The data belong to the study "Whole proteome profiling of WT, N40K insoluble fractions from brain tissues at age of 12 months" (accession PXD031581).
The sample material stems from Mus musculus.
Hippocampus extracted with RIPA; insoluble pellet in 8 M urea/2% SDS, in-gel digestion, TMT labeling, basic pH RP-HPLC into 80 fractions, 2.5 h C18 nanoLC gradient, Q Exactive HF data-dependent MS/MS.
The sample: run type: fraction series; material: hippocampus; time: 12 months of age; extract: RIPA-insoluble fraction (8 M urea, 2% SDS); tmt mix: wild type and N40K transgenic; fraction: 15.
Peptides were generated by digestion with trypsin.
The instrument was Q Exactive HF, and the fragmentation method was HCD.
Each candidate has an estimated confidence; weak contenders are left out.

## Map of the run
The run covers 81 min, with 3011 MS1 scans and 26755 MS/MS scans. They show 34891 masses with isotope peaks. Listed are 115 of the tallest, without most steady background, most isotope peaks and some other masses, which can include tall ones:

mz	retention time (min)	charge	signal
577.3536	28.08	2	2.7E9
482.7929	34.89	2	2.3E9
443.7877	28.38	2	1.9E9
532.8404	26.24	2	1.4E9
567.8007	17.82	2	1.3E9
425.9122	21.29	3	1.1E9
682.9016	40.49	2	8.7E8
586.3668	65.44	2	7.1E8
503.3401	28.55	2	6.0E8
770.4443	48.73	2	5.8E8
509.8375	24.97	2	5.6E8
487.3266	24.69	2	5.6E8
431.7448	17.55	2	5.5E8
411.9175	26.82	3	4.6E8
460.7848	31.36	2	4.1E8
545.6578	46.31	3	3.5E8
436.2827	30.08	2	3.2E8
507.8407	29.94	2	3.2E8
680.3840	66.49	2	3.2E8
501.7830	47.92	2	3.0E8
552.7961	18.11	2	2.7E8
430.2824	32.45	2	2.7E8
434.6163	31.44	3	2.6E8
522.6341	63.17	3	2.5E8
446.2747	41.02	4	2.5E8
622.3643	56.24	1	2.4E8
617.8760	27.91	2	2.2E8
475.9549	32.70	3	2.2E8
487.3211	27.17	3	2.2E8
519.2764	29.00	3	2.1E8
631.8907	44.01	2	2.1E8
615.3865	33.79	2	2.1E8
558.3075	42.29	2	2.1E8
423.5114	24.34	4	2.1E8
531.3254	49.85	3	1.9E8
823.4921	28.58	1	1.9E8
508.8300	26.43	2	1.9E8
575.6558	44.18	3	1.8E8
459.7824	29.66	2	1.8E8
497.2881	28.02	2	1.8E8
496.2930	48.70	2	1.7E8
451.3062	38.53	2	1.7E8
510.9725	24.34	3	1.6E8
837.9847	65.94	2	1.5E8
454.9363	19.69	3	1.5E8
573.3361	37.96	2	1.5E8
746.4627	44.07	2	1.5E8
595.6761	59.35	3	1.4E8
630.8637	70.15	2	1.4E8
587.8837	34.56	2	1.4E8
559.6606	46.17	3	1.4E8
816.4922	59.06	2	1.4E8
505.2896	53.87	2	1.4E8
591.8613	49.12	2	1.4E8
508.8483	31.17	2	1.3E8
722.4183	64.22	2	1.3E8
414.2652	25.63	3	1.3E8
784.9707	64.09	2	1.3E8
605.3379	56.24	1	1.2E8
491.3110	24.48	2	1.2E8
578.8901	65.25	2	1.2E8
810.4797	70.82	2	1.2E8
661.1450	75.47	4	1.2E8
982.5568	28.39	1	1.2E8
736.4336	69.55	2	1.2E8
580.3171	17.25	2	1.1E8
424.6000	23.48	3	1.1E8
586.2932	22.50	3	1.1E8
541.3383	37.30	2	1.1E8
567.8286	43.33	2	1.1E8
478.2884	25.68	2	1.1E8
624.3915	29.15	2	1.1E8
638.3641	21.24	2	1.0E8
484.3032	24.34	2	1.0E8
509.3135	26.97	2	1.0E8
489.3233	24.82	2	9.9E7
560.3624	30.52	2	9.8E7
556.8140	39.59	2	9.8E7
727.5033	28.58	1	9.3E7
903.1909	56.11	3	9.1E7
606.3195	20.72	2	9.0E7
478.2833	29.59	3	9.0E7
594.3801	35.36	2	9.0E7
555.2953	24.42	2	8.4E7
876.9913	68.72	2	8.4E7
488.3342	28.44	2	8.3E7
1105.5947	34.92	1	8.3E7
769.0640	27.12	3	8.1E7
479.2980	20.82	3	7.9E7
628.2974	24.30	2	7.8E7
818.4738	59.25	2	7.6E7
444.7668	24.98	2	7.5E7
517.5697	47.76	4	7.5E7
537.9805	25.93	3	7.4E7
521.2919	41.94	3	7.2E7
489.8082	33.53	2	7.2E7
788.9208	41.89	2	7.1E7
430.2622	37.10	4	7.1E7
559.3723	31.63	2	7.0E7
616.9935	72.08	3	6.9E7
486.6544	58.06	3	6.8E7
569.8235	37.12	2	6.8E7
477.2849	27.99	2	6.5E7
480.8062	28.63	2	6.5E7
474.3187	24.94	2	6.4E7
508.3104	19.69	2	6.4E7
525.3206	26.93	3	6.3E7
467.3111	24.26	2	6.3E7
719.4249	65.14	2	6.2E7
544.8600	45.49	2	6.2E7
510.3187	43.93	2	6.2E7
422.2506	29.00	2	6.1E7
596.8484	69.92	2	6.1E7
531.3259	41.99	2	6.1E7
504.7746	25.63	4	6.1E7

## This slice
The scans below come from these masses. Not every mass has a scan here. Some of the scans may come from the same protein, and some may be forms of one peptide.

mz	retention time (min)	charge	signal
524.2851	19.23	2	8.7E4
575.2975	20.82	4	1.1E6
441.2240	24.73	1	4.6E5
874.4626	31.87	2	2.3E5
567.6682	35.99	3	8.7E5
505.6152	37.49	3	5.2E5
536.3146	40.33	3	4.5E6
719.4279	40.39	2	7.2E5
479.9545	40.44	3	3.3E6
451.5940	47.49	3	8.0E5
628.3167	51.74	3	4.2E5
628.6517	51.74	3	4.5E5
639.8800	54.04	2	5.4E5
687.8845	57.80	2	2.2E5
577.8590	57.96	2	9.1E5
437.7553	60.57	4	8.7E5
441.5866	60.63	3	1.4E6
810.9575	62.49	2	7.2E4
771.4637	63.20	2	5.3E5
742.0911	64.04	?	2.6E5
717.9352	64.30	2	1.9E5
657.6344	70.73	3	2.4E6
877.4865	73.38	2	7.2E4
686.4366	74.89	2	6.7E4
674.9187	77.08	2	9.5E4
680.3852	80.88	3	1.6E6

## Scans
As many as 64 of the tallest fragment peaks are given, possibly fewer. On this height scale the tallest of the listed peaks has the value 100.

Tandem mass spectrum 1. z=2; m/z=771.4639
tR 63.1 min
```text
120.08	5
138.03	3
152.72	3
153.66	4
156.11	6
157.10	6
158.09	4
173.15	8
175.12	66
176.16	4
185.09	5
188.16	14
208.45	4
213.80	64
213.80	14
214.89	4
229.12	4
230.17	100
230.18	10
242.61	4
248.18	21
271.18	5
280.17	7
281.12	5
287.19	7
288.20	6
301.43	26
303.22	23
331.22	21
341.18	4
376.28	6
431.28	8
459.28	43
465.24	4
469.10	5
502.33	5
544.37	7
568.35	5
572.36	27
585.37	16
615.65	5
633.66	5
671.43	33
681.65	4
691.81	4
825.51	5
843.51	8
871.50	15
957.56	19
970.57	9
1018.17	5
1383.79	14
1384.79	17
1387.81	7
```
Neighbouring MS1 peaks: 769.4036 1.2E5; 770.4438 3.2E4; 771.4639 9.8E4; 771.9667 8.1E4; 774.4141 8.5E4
Likeliest peptide: (+229.16)-TQLVTANPSIIR
Confidence: confident, 99%
Identified fragments: int PS-CO at 157.10 | y1-NH3 at 158.09 | y1 at 175.12 | int PS at 185.09 | intact tag at 230.17 | y2-NH3 at 271.18 | y2 at 288.20 | a1 at 303.22 | b1 at 331.22 | a2 at 431.28 | b2 at 459.28 | a3 at 544.37 | y5-NH3 at 568.35 | b3 at 572.36 | y5 at 585.37 | b4 at 671.43 | b6-H2O at 825.51 | b6 at 843.51 | y8 at 871.50 | b7 at 957.56 | y9 at 970.57

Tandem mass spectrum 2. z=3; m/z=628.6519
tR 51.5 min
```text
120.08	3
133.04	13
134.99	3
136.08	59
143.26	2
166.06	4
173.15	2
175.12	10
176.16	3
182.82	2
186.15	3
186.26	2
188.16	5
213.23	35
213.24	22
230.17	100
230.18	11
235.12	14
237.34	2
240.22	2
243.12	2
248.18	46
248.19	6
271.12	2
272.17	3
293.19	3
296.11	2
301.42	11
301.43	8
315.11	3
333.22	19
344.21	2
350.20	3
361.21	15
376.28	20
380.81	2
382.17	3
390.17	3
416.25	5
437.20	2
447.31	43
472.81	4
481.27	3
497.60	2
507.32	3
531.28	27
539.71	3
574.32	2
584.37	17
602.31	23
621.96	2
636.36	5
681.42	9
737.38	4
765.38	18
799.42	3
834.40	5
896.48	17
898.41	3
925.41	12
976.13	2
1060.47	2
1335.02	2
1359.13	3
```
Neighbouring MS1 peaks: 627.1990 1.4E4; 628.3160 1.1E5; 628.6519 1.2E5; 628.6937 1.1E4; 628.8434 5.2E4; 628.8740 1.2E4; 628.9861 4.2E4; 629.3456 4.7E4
Likeliest peptide: (+229.16)-WDAYC(+57.02)YNPHAK(+229.16) isolated at M+1
Confidence: confident, 99%
Identified fragments: immonium C(cam) at 133.04 | immonium Y at 136.08 | intact tag at 230.17 | y1 at 376.28 | b1 at 416.25 | y2 at 447.31 | b2 at 531.28 | a3 at 574.32 | y3 at 584.37 | b3 at 602.31 | y4 at 681.42 | a4 at 737.38 | b4 at 765.38 | b5 at 925.41

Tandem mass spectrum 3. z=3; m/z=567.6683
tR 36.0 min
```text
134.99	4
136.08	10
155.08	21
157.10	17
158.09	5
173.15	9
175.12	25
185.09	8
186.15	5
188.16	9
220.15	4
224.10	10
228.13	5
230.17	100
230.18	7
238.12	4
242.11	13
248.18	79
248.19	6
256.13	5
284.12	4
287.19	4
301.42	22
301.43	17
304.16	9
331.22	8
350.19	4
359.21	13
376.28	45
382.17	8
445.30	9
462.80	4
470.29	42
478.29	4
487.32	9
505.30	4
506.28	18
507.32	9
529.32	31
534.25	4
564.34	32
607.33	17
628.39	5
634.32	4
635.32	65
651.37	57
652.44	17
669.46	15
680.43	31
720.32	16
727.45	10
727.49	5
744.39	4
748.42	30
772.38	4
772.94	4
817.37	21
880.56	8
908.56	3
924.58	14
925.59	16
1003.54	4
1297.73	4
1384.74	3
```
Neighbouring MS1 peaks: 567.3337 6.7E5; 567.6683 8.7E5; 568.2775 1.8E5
Likeliest peptide: (+229.16)-TRPLPGTPSGMK(+229.16) isolated at M+1
Confidence: confident, 99%
Identified fragments: int PSG-H2O at 224.10 | intact tag at 230.17 | int PGT-H2O at 238.12 | int PSG at 242.11 | int PGT at 256.13 | b1 at 331.22 | y1 at 376.28 | b2-NH3 at 470.29 | b2 at 487.32 | y2 at 507.32 | y3 at 564.34 | y4 at 651.37 | b4-NH3 at 680.43 | y5 at 748.42 | y8 at 1003.54

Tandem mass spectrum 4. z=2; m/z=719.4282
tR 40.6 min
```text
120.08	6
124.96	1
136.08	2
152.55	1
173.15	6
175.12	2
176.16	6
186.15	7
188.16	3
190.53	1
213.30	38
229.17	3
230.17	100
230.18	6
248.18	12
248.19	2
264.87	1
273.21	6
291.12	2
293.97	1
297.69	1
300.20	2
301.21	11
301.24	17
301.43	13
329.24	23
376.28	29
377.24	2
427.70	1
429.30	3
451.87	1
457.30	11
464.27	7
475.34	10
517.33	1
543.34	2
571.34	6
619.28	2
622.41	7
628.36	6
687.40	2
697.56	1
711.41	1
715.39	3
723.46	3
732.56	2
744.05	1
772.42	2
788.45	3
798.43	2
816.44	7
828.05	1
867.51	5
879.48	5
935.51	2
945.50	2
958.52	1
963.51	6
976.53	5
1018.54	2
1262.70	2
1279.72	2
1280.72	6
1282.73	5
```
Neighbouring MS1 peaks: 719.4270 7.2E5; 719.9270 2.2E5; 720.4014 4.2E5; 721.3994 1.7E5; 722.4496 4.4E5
Likeliest peptide: (+229.16)-VQNGSTFVK(+229.16)
Confidence: confident, 99%
Identified fragments: immonium F at 120.08 | intact tag at 230.17 | a1 at 301.24 | b1 at 329.24 | y1 at 376.28 | a2 at 429.30 | b2 at 457.30 | y2 at 475.34 | a3 at 543.34 | b3 at 571.34 | y3 at 622.41 | b4 at 628.36 | a5 at 687.40 | b5 at 715.39 | y4 at 723.46 | a6 at 788.45 | b6-H2O at 798.43 | b6 at 816.44 | y6 at 867.51 | a7 at 935.51 | b7-H2O at 945.50 | b7 at 963.51

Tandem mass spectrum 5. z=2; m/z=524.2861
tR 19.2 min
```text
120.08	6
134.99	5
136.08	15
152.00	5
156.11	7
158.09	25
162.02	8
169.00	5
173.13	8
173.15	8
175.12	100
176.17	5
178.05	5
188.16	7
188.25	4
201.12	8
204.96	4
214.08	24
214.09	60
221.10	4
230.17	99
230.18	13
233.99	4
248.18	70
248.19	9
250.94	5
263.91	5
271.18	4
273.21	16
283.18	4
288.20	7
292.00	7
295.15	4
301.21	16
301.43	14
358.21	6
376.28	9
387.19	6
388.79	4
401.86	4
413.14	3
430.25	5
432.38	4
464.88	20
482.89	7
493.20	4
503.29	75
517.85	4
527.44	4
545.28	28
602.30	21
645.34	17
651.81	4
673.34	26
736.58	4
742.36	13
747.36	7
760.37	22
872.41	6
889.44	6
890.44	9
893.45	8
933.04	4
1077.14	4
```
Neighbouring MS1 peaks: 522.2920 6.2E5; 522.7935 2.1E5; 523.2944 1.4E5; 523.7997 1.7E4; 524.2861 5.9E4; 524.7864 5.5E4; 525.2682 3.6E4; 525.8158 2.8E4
Likeliest peptide: (+229.16)-AEDGASLR
Confidence: confident, 99%
Identified fragments: y1-NH3 at 158.09 | int SL-CO at 173.13 | y1 at 175.12 | int SL at 201.12 | intact tag at 230.17 | y2-NH3 at 271.18 | a1 at 273.21 | y2 at 288.20 | b1 at 301.21 | y3-NH3 at 358.21 | b2 at 430.25 | y5 at 503.29 | b3 at 545.28 | b4 at 602.30 | a5 at 645.34 | b5 at 673.34 | b6-H2O at 742.36 | y7 at 747.36 | b6 at 760.37

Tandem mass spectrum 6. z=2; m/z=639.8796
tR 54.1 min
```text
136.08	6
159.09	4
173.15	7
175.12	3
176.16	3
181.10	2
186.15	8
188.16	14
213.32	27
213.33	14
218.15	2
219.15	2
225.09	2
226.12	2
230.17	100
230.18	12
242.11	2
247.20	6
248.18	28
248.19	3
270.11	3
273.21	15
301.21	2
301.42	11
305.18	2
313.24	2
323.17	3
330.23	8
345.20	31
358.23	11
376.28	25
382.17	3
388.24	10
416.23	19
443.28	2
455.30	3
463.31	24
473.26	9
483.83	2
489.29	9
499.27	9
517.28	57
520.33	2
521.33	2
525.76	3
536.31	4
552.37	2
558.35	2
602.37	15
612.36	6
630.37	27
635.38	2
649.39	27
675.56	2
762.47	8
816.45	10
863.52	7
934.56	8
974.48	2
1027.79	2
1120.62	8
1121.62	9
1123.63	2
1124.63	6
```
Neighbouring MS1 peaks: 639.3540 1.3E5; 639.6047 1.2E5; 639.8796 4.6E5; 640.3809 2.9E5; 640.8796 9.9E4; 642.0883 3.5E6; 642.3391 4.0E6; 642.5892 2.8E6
Likeliest peptide: (+229.16)-DATIWSK(+229.16)
Confidence: confident, 99%
Identified fragments: immonium W at 159.09 | intact tag at 230.17 | b1 at 345.20 | y1 at 376.28 | a2 at 388.24 | b2 at 416.23 | y2 at 463.31 | a3 at 489.29 | b3-H2O at 499.27 | b3 at 517.28 | a4 at 602.37 | b4-H2O at 612.36 | b4 at 630.37 | y3 at 649.39 | y4 at 762.47 | b5 at 816.45 | y5 at 863.52 | y6 at 934.56

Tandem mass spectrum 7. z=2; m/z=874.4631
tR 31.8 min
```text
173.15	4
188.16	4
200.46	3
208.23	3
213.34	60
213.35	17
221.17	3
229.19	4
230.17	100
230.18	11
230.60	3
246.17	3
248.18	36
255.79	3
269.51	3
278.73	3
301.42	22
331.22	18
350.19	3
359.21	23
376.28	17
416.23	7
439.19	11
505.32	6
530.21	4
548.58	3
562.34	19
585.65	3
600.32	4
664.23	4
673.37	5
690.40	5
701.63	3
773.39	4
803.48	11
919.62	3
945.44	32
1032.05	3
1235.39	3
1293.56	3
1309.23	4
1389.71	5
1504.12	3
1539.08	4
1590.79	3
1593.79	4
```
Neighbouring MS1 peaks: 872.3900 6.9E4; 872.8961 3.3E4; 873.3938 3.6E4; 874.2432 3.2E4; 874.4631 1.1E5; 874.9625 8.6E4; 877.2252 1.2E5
Likeliest peptide: (+229.16)-EGPSTEDIQGEK(+229.16)
Confidence: confident, 99%
Identified fragments: intact tag at 230.17 | a1 at 331.22 | b1 at 359.21 | y1 at 376.28 | b2 at 416.23 | y2 at 505.32 | int PSTED at 530.21 | y3 at 562.34 | b4 at 600.32 | y4-NH3 at 673.37 | y4 at 690.40 | y5 at 803.48 | b7 at 945.44 | y11 at 1389.71

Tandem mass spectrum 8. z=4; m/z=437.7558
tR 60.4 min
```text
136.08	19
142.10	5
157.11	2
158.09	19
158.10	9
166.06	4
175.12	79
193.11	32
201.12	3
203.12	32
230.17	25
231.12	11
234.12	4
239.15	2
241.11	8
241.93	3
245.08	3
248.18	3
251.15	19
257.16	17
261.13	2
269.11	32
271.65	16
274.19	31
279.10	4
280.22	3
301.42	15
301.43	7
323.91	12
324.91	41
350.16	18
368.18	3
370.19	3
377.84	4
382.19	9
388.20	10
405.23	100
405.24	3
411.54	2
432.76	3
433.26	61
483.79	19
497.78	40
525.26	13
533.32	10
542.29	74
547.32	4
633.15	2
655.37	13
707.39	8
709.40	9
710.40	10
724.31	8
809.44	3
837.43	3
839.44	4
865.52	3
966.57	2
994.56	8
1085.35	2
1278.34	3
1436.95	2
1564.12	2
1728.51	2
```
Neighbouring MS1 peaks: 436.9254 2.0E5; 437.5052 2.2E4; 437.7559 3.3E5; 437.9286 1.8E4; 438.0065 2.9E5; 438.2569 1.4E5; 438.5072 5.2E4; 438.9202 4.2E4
Likeliest peptide: (+229.16)-K(+229.16)YDEVLHMVR
Confidence: confident, 99%
Identified fragments: immonium Y at 136.08 | y1-H2O at 157.11 | y1-NH3 at 158.09 | y1 at 175.12 | int MV-CO at 203.12 | intact tag at 230.17 | int MV at 231.12 | int HM-CO at 241.11 | int DE at 245.08 | int LH at 251.15 | y2-NH3 at 257.16 | int HM at 269.11 | y4^2+ at 271.65 | y2 at 274.19 | int YD at 279.10 | int HMV at 368.18 | int LHM at 382.19 | y3-NH3 at 388.20 | y3 at 405.23 | b3^2+ at 433.26 | b4^2+ at 497.78 | y4-NH3 at 525.26 | y4 at 542.29 | b5^2+ at 547.32 | y5 at 655.37 | b3 at 865.52 | a4 at 966.57 | b4 at 994.56

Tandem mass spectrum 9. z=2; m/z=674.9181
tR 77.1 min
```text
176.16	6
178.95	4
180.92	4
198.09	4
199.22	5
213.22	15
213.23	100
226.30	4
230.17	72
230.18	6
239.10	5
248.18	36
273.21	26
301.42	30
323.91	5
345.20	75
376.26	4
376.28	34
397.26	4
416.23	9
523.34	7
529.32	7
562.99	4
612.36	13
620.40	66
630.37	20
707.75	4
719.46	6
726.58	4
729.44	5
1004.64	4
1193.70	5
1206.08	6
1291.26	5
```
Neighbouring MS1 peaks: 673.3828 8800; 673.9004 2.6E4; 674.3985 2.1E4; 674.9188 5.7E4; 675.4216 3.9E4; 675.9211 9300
Likeliest peptide: (+229.16)-N(+0.98)AITVPFK(+229.16)
Confidence: confident, 99%
Identified fragments: intact tag at 230.17 | b1 at 345.20 | y1 at 376.28 | b2 at 416.23 | y2 at 523.34 | b3 at 529.32 | b4-H2O at 612.36 | y3 at 620.40 | b4 at 630.37 | y4 at 719.46 | b5 at 729.44 | y7 at 1004.64

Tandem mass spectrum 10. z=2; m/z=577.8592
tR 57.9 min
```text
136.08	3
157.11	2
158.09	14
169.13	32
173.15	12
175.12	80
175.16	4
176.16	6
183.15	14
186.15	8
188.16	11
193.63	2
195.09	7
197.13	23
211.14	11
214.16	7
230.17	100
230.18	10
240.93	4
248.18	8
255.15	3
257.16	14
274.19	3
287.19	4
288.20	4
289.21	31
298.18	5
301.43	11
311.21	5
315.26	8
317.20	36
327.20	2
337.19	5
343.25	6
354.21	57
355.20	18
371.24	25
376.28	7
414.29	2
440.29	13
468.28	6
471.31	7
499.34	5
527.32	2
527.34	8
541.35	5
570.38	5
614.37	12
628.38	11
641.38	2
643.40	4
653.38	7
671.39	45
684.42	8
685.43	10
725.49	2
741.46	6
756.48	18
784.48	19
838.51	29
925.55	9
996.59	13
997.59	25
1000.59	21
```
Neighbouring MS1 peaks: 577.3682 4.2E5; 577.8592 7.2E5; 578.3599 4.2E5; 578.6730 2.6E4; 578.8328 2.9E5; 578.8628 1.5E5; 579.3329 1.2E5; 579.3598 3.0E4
Likeliest peptide: (+229.16)-SPLSGIPVR
Confidence: confident, 99%
Identified fragments: y1-H2O at 157.11 | y1-NH3 at 158.09 | int PV-CO at 169.13 | y1 at 175.12 | int PL-CO at 183.15 | int PV at 197.13 | int PL at 211.14 | intact tag at 230.17 | y2-NH3 at 257.16 | y2 at 274.19 | a1 at 289.21 | int PLS at 298.18 | b1 at 317.20 | y3-NH3 at 354.21 | int PLSG at 355.20 | y3 at 371.24 | int PLSGI at 468.28 | a3 at 499.34 | b3 at 527.34 | y5 at 541.35 | b4 at 614.37 | y6 at 628.38 | a5 at 643.40 | b5-H2O at 653.38 | b5 at 671.39 | y7 at 741.46 | a6 at 756.48 | b6 at 784.48 | y8 at 838.51

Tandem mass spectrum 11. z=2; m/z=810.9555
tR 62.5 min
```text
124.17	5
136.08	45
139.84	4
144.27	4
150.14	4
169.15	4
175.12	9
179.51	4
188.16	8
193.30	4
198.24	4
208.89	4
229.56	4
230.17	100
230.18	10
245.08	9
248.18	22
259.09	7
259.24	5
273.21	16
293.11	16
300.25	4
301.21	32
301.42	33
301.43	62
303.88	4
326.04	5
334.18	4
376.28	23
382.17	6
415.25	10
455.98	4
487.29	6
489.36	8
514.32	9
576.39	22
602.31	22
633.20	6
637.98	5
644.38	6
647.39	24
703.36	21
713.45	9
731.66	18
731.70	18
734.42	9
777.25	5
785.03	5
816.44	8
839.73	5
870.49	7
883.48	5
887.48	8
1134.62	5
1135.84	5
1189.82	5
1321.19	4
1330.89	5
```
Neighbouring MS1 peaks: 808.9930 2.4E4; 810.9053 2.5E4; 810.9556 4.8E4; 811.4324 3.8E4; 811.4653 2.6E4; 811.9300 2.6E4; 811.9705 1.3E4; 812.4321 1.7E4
Likeliest peptide: (+229.16)-AWDTLASPSSK(+229.16)
Confidence: confident, 99%
Identified fragments: intact tag at 230.17 | a1 at 273.21 | b1 at 301.21 | y1 at 376.28 | b2 at 487.29 | b3 at 602.31 | y4 at 647.39 | b4 at 703.36 | y5 at 734.42 | b5 at 816.44 | b6 at 887.48 | y9 at 1134.62

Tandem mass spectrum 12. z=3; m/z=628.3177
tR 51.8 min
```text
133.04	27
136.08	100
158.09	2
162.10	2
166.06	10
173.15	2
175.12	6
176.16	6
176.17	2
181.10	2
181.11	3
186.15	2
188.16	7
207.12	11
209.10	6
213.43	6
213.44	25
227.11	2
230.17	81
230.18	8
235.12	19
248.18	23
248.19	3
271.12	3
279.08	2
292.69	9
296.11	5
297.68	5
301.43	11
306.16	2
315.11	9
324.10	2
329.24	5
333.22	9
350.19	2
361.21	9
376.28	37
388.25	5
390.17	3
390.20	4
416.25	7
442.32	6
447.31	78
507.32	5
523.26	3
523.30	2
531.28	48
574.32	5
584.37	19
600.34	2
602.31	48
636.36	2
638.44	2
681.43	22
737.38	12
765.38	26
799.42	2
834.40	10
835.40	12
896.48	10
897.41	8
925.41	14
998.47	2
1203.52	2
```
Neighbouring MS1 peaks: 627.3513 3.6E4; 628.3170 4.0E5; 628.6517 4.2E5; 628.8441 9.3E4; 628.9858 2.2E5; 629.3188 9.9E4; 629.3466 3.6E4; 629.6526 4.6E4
Likeliest peptide: (+229.16)-WDAYC(+57.02)YNPHAK(+229.16)
Confidence: confident, 99%
Identified fragments: immonium C(cam) at 133.04 | immonium Y at 136.08 | int HA-CO at 181.11 | int PH-CO at 207.12 | int HA at 209.10 | intact tag at 230.17 | int PH at 235.12 | y3^2+ at 292.69 | int YC(+57.02)-CO at 296.11 | int PHA at 306.16 | int YC(+57.02) at 324.10 | y1 at 376.28 | a1 at 388.25 | b1 at 416.25 | y2 at 447.31 | b2 at 531.28 | a3 at 574.32 | y3 at 584.37 | b3 at 602.31 | y4 at 681.43 | a4 at 737.38 | b4 at 765.38 | a5 at 897.41 | b5 at 925.41

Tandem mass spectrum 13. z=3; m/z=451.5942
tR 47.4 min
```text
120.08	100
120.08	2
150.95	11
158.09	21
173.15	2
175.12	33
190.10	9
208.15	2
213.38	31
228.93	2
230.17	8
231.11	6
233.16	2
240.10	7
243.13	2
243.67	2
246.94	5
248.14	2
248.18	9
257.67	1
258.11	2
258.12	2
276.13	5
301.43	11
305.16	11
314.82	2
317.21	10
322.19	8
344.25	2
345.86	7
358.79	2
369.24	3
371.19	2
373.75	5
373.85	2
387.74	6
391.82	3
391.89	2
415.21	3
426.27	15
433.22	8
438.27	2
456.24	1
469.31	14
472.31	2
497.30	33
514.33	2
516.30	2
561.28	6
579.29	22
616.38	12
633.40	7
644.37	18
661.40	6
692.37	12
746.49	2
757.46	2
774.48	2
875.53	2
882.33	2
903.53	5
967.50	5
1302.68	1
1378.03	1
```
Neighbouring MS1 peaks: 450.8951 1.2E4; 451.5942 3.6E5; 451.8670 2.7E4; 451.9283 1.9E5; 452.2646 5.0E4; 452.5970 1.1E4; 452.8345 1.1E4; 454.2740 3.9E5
Likeliest peptide: (+229.16)-RGAFLEQFR
Confidence: confident, 99%
Identified fragments: immonium F at 120.08 | y1-NH3 at 158.09 | y1 at 175.12 | intact tag at 230.17 | int EQ-H2O at 240.10 | int LE at 243.13 | int QF-CO at 248.14 | b3^2+ at 257.67 | int EQ at 258.11 | int QF at 276.13 | y2-NH3 at 305.16 | y2 at 322.19 | int LEQ at 371.19 | b5^2+ at 387.74 | b2-NH3 at 426.27 | y3-NH3 at 433.22 | b3-NH3 at 497.30 | b3 at 514.33 | b7^2+ at 516.30 | y4-H2O at 561.28 | y4 at 579.29 | a4 at 633.40 | b4-NH3 at 644.37 | b4 at 661.40 | y5 at 692.37 | a5 at 746.49 | b5-NH3 at 757.46 | b5 at 774.48 | a6 at 875.53 | b6 at 903.53 | y8 at 967.50

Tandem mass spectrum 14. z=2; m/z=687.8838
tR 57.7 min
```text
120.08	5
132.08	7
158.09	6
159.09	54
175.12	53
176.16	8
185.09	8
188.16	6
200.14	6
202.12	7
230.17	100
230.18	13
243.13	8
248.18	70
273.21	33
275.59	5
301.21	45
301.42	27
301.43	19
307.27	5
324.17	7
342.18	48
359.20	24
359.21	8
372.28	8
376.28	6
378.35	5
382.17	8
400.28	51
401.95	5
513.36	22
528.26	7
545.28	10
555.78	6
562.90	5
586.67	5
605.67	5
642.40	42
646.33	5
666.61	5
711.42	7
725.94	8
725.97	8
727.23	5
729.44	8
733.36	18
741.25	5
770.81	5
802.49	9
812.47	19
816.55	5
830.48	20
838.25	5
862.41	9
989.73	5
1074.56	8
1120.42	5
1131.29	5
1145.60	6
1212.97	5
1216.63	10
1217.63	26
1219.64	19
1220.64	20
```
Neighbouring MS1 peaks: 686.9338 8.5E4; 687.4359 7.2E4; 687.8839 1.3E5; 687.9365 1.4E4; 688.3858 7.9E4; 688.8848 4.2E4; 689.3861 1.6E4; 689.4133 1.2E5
Likeliest peptide: (+229.16)-AVLESTWPSR
Confidence: confident, 99%
Identified fragments: y1-NH3 at 158.09 | immonium W at 159.09 | y1 at 175.12 | int PS at 185.09 | intact tag at 230.17 | int LE at 243.13 | a1 at 273.21 | b1 at 301.21 | y3-NH3 at 342.18 | y3 at 359.20 | a2 at 372.28 | b2 at 400.28 | b3 at 513.36 | y4-NH3 at 528.26 | y4 at 545.28 | b4 at 642.40 | y5 at 646.33 | b5-H2O at 711.42 | b5 at 729.44 | y6 at 733.36 | a6 at 802.49 | b6-H2O at 812.47 | b6 at 830.48 | y7 at 862.41 | y9 at 1074.56

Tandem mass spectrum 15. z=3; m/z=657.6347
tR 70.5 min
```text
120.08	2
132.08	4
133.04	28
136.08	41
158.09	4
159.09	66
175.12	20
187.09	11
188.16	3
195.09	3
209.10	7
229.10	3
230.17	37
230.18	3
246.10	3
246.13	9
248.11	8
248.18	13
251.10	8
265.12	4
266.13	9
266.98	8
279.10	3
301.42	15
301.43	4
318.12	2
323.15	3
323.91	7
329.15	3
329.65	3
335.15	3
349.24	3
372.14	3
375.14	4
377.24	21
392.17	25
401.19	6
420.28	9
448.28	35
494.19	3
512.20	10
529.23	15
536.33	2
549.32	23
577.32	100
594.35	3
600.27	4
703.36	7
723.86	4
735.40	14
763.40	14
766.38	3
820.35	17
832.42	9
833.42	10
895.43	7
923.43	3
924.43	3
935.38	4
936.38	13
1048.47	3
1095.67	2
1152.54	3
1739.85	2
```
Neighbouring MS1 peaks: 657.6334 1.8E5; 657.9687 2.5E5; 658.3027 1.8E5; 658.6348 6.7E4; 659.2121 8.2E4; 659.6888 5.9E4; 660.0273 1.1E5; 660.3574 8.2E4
Likeliest peptide: (+229.16)-FAEWC(+57.02)LDYGAHGC(+57.02)R
Confidence: confident, 99%
Identified fragments: immonium F at 120.08 | immonium C(cam) at 133.04 | immonium Y at 136.08 | y1-NH3 at 158.09 | immonium W at 159.09 | y1 at 175.12 | int HG at 195.09 | int AH at 209.10 | intact tag at 230.17 | int DY-CO at 251.10 | y4^2+ at 265.12 | int GAH at 266.13 | int DY at 279.10 | y2-NH3 at 318.12 | int GAHG at 323.15 | y6^2+ at 329.15 | y2 at 335.15 | a1 at 349.24 | y3-NH3 at 375.14 | b1 at 377.24 | y3 at 392.17 | a2 at 420.28 | b2 at 448.28 | y4-NH3 at 512.20 | y4 at 529.23 | a3 at 549.32 | b3 at 577.32 | y5 at 600.27 | a4 at 735.40 | b4 at 763.40 | y7 at 820.35 | a5 at 895.43 | b5 at 923.43 | y8 at 935.38 | y9 at 1048.47

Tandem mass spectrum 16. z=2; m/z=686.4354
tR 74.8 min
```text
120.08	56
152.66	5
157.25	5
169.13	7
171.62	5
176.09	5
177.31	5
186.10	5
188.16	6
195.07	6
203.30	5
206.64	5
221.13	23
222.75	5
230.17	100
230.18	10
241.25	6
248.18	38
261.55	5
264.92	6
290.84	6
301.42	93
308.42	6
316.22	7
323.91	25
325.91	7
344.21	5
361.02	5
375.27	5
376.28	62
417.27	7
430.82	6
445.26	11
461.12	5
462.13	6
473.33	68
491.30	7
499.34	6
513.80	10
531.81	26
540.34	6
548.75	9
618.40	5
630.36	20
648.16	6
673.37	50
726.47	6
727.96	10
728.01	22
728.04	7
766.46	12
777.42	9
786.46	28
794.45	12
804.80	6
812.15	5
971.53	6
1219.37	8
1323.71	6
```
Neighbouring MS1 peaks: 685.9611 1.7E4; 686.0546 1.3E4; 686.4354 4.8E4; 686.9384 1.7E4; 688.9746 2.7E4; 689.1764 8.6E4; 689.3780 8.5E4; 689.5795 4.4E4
Likeliest peptide: (+229.16)-NTIDLLPK(+229.16)
Confidence: confident, 98%
Identified fragments: intact tag at 230.17 | a1 at 316.22 | b1 at 344.21 | y1 at 376.28 | a2 at 417.27 | b2 at 445.26 | y2 at 473.33 | b3-H2O at 540.34 | b4 at 673.37 | b5 at 786.46

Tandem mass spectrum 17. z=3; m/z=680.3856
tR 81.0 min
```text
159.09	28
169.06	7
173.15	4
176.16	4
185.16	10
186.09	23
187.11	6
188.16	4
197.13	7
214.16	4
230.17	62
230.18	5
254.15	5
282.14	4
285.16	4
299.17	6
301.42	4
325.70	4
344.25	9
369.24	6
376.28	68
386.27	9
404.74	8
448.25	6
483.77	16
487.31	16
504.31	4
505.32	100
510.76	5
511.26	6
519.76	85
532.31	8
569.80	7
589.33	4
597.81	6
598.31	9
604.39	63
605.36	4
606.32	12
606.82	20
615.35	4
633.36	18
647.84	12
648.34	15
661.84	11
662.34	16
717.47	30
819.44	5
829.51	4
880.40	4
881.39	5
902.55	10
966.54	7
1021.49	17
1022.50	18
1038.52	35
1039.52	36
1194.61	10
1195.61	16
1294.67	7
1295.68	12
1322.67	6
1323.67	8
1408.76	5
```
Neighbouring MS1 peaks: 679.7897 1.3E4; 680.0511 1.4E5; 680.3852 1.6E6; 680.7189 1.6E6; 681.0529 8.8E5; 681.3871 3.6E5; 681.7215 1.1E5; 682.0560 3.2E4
Likeliest peptide: (+229.16)-RYTWSDVGQLVEK(+229.16)
Confidence: confident, 99%
Identified fragments: immonium W at 159.09 | int GQ at 186.09 | intact tag at 230.17 | int VGQ at 285.16 | int GQL at 299.17 | b3^2+ at 325.70 | y1 at 376.28 | b1 at 386.27 | y2-H2O at 487.31 | y2 at 505.32 | b6-H2O^2+ at 510.76 | b6-H2O^2+ isotope at 511.26 | b6^2+ at 519.76 | b2-NH3 at 532.31 | b8^2+ at 597.81 | y3 at 604.39 | b3-NH3 at 633.36 | b9^2+ at 661.84 | b9^2+ isotope at 662.34 | y4 at 717.47 | b4-NH3 at 819.44 | y6 at 902.55 | b6-NH3 at 1021.49 | b6-NH3 isotope at 1022.50 | b6 at 1038.52 | b6 isotope at 1039.52 | b8 at 1194.61 | a9 at 1294.67 | b9 at 1322.67 | b9 isotope at 1323.67

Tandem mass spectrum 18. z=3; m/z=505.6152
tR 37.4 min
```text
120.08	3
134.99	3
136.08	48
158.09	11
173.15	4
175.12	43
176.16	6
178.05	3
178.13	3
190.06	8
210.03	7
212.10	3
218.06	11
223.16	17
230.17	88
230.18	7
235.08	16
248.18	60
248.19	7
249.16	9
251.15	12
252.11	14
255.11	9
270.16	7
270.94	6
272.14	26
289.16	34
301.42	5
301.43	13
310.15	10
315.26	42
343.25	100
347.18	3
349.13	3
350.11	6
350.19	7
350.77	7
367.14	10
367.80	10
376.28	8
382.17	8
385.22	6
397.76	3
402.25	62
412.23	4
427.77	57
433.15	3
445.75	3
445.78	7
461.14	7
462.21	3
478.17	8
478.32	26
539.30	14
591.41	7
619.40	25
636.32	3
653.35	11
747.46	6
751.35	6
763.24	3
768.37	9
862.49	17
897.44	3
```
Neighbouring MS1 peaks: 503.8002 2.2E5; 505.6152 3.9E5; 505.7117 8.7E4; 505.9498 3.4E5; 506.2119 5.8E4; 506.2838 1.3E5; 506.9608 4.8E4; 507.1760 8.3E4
Likeliest peptide: (+229.16)-LYLQDNHINR
Confidence: confident, 99%
Identified fragments: immonium Y at 136.08 | y1-NH3 at 158.09 | y1 at 175.12 | int HI-CO at 223.16 | intact tag at 230.17 | int HI at 251.15 | int NH at 252.11 | y4^2+ at 270.16 | y2-NH3 at 272.14 | y2 at 289.16 | a1 at 315.26 | b1 at 343.25 | int DNH at 367.14 | y3-NH3 at 385.22 | y3 at 402.25 | a2 at 478.32 | y4 at 539.30 | a3 at 591.41 | b3 at 619.40 | y5-NH3 at 636.32 | y5 at 653.35 | b4 at 747.46 | y6-NH3 at 751.35 | y6 at 768.37 | b5 at 862.49

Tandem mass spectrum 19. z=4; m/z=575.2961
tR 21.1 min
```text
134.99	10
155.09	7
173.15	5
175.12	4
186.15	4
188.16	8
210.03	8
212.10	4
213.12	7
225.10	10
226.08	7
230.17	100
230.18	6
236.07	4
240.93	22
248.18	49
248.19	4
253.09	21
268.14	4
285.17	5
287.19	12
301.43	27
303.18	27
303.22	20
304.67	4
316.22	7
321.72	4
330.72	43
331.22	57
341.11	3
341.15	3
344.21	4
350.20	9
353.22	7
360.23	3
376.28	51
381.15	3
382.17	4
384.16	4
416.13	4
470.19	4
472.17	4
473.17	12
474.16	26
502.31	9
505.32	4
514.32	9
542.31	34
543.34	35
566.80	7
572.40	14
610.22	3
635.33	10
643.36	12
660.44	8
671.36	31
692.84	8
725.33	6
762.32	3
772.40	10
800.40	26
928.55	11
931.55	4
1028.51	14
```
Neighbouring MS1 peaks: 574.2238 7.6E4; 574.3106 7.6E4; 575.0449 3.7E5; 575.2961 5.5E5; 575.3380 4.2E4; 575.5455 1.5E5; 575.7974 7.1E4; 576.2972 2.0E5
Likeliest peptide: (+229.16)-TPNEEIDHQNDDQRK(+229.16) isolated at M+1
Confidence: confident, 99%
Identified fragments: intact tag at 230.17 | a1 at 303.22 | y3^2+ at 330.72 | b1 at 331.22 | int PNE at 341.15 | y1 at 376.28 | int DHQ at 381.15 | int PNEE at 470.19 | a3 at 514.32 | b3 at 542.31 | y7^2+ at 566.80 | y8^2+ at 635.33 | a4 at 643.36 | y3 at 660.44 | b4 at 671.36 | y9^2+ at 692.84 | a5 at 772.40 | b5 at 800.40 | b7 at 1028.51

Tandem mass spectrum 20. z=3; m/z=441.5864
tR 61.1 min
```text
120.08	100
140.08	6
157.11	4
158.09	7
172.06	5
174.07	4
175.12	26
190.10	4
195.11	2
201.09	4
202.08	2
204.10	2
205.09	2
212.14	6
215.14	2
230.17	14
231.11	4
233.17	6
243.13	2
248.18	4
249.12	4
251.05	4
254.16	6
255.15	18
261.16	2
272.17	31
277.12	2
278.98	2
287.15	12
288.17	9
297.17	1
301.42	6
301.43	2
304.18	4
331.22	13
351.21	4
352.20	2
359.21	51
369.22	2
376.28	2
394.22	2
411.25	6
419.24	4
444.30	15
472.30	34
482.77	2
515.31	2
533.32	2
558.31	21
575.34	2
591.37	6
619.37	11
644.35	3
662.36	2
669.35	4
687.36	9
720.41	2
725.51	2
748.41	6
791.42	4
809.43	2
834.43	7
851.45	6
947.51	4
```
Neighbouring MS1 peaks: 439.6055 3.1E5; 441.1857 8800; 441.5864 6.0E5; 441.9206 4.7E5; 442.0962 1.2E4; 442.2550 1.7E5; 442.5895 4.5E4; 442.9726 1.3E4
Likeliest peptide: (+229.16)-ELFEFRPR
Confidence: confident, 99%
Identified fragments: immonium F at 120.08 | y1-H2O at 157.11 | y1-NH3 at 158.09 | y1 at 175.12 | intact tag at 230.17 | int LF-CO at 233.17 | int FE-CO at 249.12 | y2-H2O at 254.16 | y2-NH3 at 255.15 | int LF at 261.16 | y2 at 272.17 | int FE at 277.12 | y4^2+ at 288.17 | int FR at 304.18 | a1 at 331.22 | b1 at 359.21 | y3-NH3 at 411.25 | a2 at 444.30 | b2 at 472.30 | y7^2+ at 482.77 | y4-NH3 at 558.31 | y4 at 575.34 | a3 at 591.37 | b3 at 619.37 | y5-NH3 at 687.36 | a4 at 720.41 | b4 at 748.41 | y6-NH3 at 834.43 | y6 at 851.45 | y7-NH3 at 947.51

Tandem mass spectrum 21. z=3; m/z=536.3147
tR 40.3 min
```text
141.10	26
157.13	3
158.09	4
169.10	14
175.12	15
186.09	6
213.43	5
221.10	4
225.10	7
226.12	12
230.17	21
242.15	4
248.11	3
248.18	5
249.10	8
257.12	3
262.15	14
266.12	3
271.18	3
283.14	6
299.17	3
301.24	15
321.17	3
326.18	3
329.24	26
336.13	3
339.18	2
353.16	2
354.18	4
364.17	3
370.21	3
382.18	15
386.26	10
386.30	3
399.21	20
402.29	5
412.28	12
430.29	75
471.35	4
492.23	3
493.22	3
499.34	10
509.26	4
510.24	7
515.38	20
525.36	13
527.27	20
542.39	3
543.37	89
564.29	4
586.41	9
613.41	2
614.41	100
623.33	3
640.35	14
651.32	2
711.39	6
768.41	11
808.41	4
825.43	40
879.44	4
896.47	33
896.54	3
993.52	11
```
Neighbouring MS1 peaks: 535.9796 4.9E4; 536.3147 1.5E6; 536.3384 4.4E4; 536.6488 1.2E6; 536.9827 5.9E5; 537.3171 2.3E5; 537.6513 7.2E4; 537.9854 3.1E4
Likeliest peptide: (+229.16)-VTLAPAGGALQHSR
Confidence: confident, 99%
Identified fragments: int AP-CO at 141.10 | y1-NH3 at 158.09 | int AP at 169.10 | y1 at 175.12 | int AGG at 186.09 | int HS at 225.10 | int PAG at 226.12 | intact tag at 230.17 | int LQ at 242.15 | int AGGA at 257.12 | y2 at 262.15 | int QH at 266.12 | int PAGG at 283.14 | int GGAL at 299.17 | a1 at 301.24 | b1 at 329.24 | int QHS at 353.16 | int PAGGA at 354.18 | int GALQ at 370.21 | y3-NH3 at 382.18 | y3 at 399.21 | a2 at 402.29 | b2-H2O at 412.28 | b2 at 430.29 | y4-H2O at 509.26 | y4-NH3 at 510.24 | a3 at 515.38 | b3-H2O at 525.36 | y4 at 527.27 | b3 at 543.37 | a4 at 586.41 | b4 at 614.41 | y5-NH3 at 623.33 | y5 at 640.35 | y6 at 711.39 | y7 at 768.41 | y8-NH3 at 808.41 | y8 at 825.43 | y9-NH3 at 879.44 | y9 at 896.47 | b8 at 896.54 | y10 at 993.52

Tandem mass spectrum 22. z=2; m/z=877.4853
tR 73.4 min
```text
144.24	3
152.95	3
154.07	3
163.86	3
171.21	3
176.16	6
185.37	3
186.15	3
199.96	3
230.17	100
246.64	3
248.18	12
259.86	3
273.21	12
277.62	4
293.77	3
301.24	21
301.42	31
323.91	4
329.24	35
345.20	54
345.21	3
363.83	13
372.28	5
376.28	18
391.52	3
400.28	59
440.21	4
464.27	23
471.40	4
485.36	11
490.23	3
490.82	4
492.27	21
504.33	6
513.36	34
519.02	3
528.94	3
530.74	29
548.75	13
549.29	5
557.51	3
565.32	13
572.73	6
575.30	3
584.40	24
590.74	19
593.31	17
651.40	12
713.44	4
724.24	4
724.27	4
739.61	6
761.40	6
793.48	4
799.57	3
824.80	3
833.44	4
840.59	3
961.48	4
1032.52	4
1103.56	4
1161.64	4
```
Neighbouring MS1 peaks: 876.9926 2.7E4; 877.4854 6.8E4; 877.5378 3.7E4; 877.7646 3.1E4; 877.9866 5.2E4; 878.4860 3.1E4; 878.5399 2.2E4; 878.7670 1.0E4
Likeliest peptide: (+229.16)-DFTPAAQ(+0.98)AAFQK(+229.16)
Confidence: confident, 98%
Identified fragments: intact tag at 230.17 | b1 at 345.20 | y1 at 376.28 | int PAAQ(+0.98)A at 440.21 | a2 at 464.27 | b2 at 492.27 | y2 at 504.33 | a3 at 565.32 | b3-H2O at 575.30 | b3 at 593.31 | y3 at 651.40 | b5 at 761.40 | y5 at 793.48 | b7 at 961.48 | b8 at 1032.52 | b9 at 1103.56 | y9 at 1161.64

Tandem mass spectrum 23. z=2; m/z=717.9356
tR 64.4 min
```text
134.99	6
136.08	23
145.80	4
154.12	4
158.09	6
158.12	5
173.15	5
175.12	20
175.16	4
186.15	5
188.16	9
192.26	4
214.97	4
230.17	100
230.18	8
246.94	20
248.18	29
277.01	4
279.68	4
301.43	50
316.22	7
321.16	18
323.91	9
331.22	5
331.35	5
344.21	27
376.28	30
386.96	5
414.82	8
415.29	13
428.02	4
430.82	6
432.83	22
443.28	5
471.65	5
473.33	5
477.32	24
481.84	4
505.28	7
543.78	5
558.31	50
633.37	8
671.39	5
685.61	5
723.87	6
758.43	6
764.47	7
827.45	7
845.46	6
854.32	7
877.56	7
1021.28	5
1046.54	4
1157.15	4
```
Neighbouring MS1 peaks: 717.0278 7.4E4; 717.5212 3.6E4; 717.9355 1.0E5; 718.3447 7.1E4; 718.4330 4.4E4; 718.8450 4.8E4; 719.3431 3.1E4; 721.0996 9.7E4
Likeliest peptide: (+229.16)-NVDLSSITK(+229.16)
Confidence: confident, 99%
Identified fragments: intact tag at 230.17 | a1 at 316.22 | b1 at 344.21 | y1 at 376.28 | a2 at 415.29 | b2 at 443.28 | y2 at 477.32 | b3 at 558.31 | b4 at 671.39 | b5 at 758.43 | y5 at 764.47 | b6-H2O at 827.45 | b6 at 845.46 | y6 at 877.56

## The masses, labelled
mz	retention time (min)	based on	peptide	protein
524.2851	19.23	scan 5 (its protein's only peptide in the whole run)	(+229.16)-AEDGASLR	Dut (rests on one peptide)
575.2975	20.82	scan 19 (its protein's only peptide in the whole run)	(+229.16)-TPNEEIDHQNDDQRK(+229.16) isolated at M+1	Dock7 (rests on one peptide)
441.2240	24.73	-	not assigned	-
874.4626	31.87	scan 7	(+229.16)-EGPSTEDIQGEK(+229.16)	Dennd4a
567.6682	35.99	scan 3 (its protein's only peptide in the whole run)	(+229.16)-TRPLPGTPSGMK(+229.16) isolated at M+1	Specc1 (rests on one peptide)
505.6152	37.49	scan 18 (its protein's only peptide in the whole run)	(+229.16)-LYLQDNHINR	Flrt3 (rests on one peptide)
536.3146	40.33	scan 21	(+229.16)-VTLAPAGGALQHSR	Irs2
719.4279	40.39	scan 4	(+229.16)-VQNGSTFVK(+229.16)	Agl
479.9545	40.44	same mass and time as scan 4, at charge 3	(+229.16)-VQNGSTFVK(+229.16)	Agl
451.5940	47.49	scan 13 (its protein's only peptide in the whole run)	(+229.16)-RGAFLEQFR	Tubg2 (rests on one peptide)
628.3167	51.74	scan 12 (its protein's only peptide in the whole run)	(+229.16)-WDAYC(+57.02)YNPHAK(+229.16)	Tnfaip6 (rests on one peptide)
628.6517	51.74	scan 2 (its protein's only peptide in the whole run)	(+229.16)-WDAYC(+57.02)YNPHAK(+229.16) isolated at M+1	Tnfaip6 (rests on one peptide)
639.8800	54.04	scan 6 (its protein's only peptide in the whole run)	(+229.16)-DATIWSK(+229.16)	Ahsa2 (rests on one peptide)
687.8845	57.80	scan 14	(+229.16)-AVLESTWPSR	Dennd4a
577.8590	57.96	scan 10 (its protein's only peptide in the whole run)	(+229.16)-SPLSGIPVR	Specc1 (rests on one peptide)
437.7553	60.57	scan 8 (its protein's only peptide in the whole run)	(+229.16)-K(+229.16)YDEVLHMVR	Copa (rests on one peptide)
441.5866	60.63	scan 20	(+229.16)-ELFEFRPR	Irs2
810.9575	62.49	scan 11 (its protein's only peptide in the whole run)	(+229.16)-AWDTLASPSSK(+229.16)	Lats2 (rests on one peptide)
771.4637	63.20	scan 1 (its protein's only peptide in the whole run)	(+229.16)-TQLVTANPSIIR	St8sia1 (rests on one peptide)
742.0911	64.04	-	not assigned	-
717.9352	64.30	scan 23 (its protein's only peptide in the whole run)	(+229.16)-NVDLSSITK(+229.16)	Rfx4 (rests on one peptide)
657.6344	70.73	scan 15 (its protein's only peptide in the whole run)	(+229.16)-FAEWC(+57.02)LDYGAHGC(+57.02)R	Lancl2 (rests on one peptide)
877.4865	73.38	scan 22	(+229.16)-DFTPAAQ(+0.98)AAFQK(+229.16)	Hbb-bs (or a close relative)
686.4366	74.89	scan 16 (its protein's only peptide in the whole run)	(+229.16)-NTIDLLPK(+229.16)	Ddx55 (rests on one peptide)
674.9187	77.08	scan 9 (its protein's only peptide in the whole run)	(+229.16)-N(+0.98)AITVPFK(+229.16)	Purb (rests on one peptide)
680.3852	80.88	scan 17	(+229.16)-RYTWSDVGQLVEK(+229.16)	Agl

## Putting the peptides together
- Scans 3 and 10: 2 peptides of Cytospin-B (Specc1, Q5SXY1). These scans cover residues 22-33 and 847-855 of its 1067 residues.
- Scans 4 and 17: 2 peptides of Glycogen debranching enzyme (Agl, F8VPN4). These scans cover residues 191-203 and 1030-1038 of its 1532 residues.
- Scans 7 and 14: 2 peptides of DENN domain containing 4A (Dennd4a, E9Q8V6). These scans cover residues 855-864 and 920-931 of its 1869 residues.
- Scans 20 and 21: 2 peptides of Insulin receptor substrate 2 (Irs2, P81122). These scans cover residues 293-300 and 413-426 of its 1321 residues.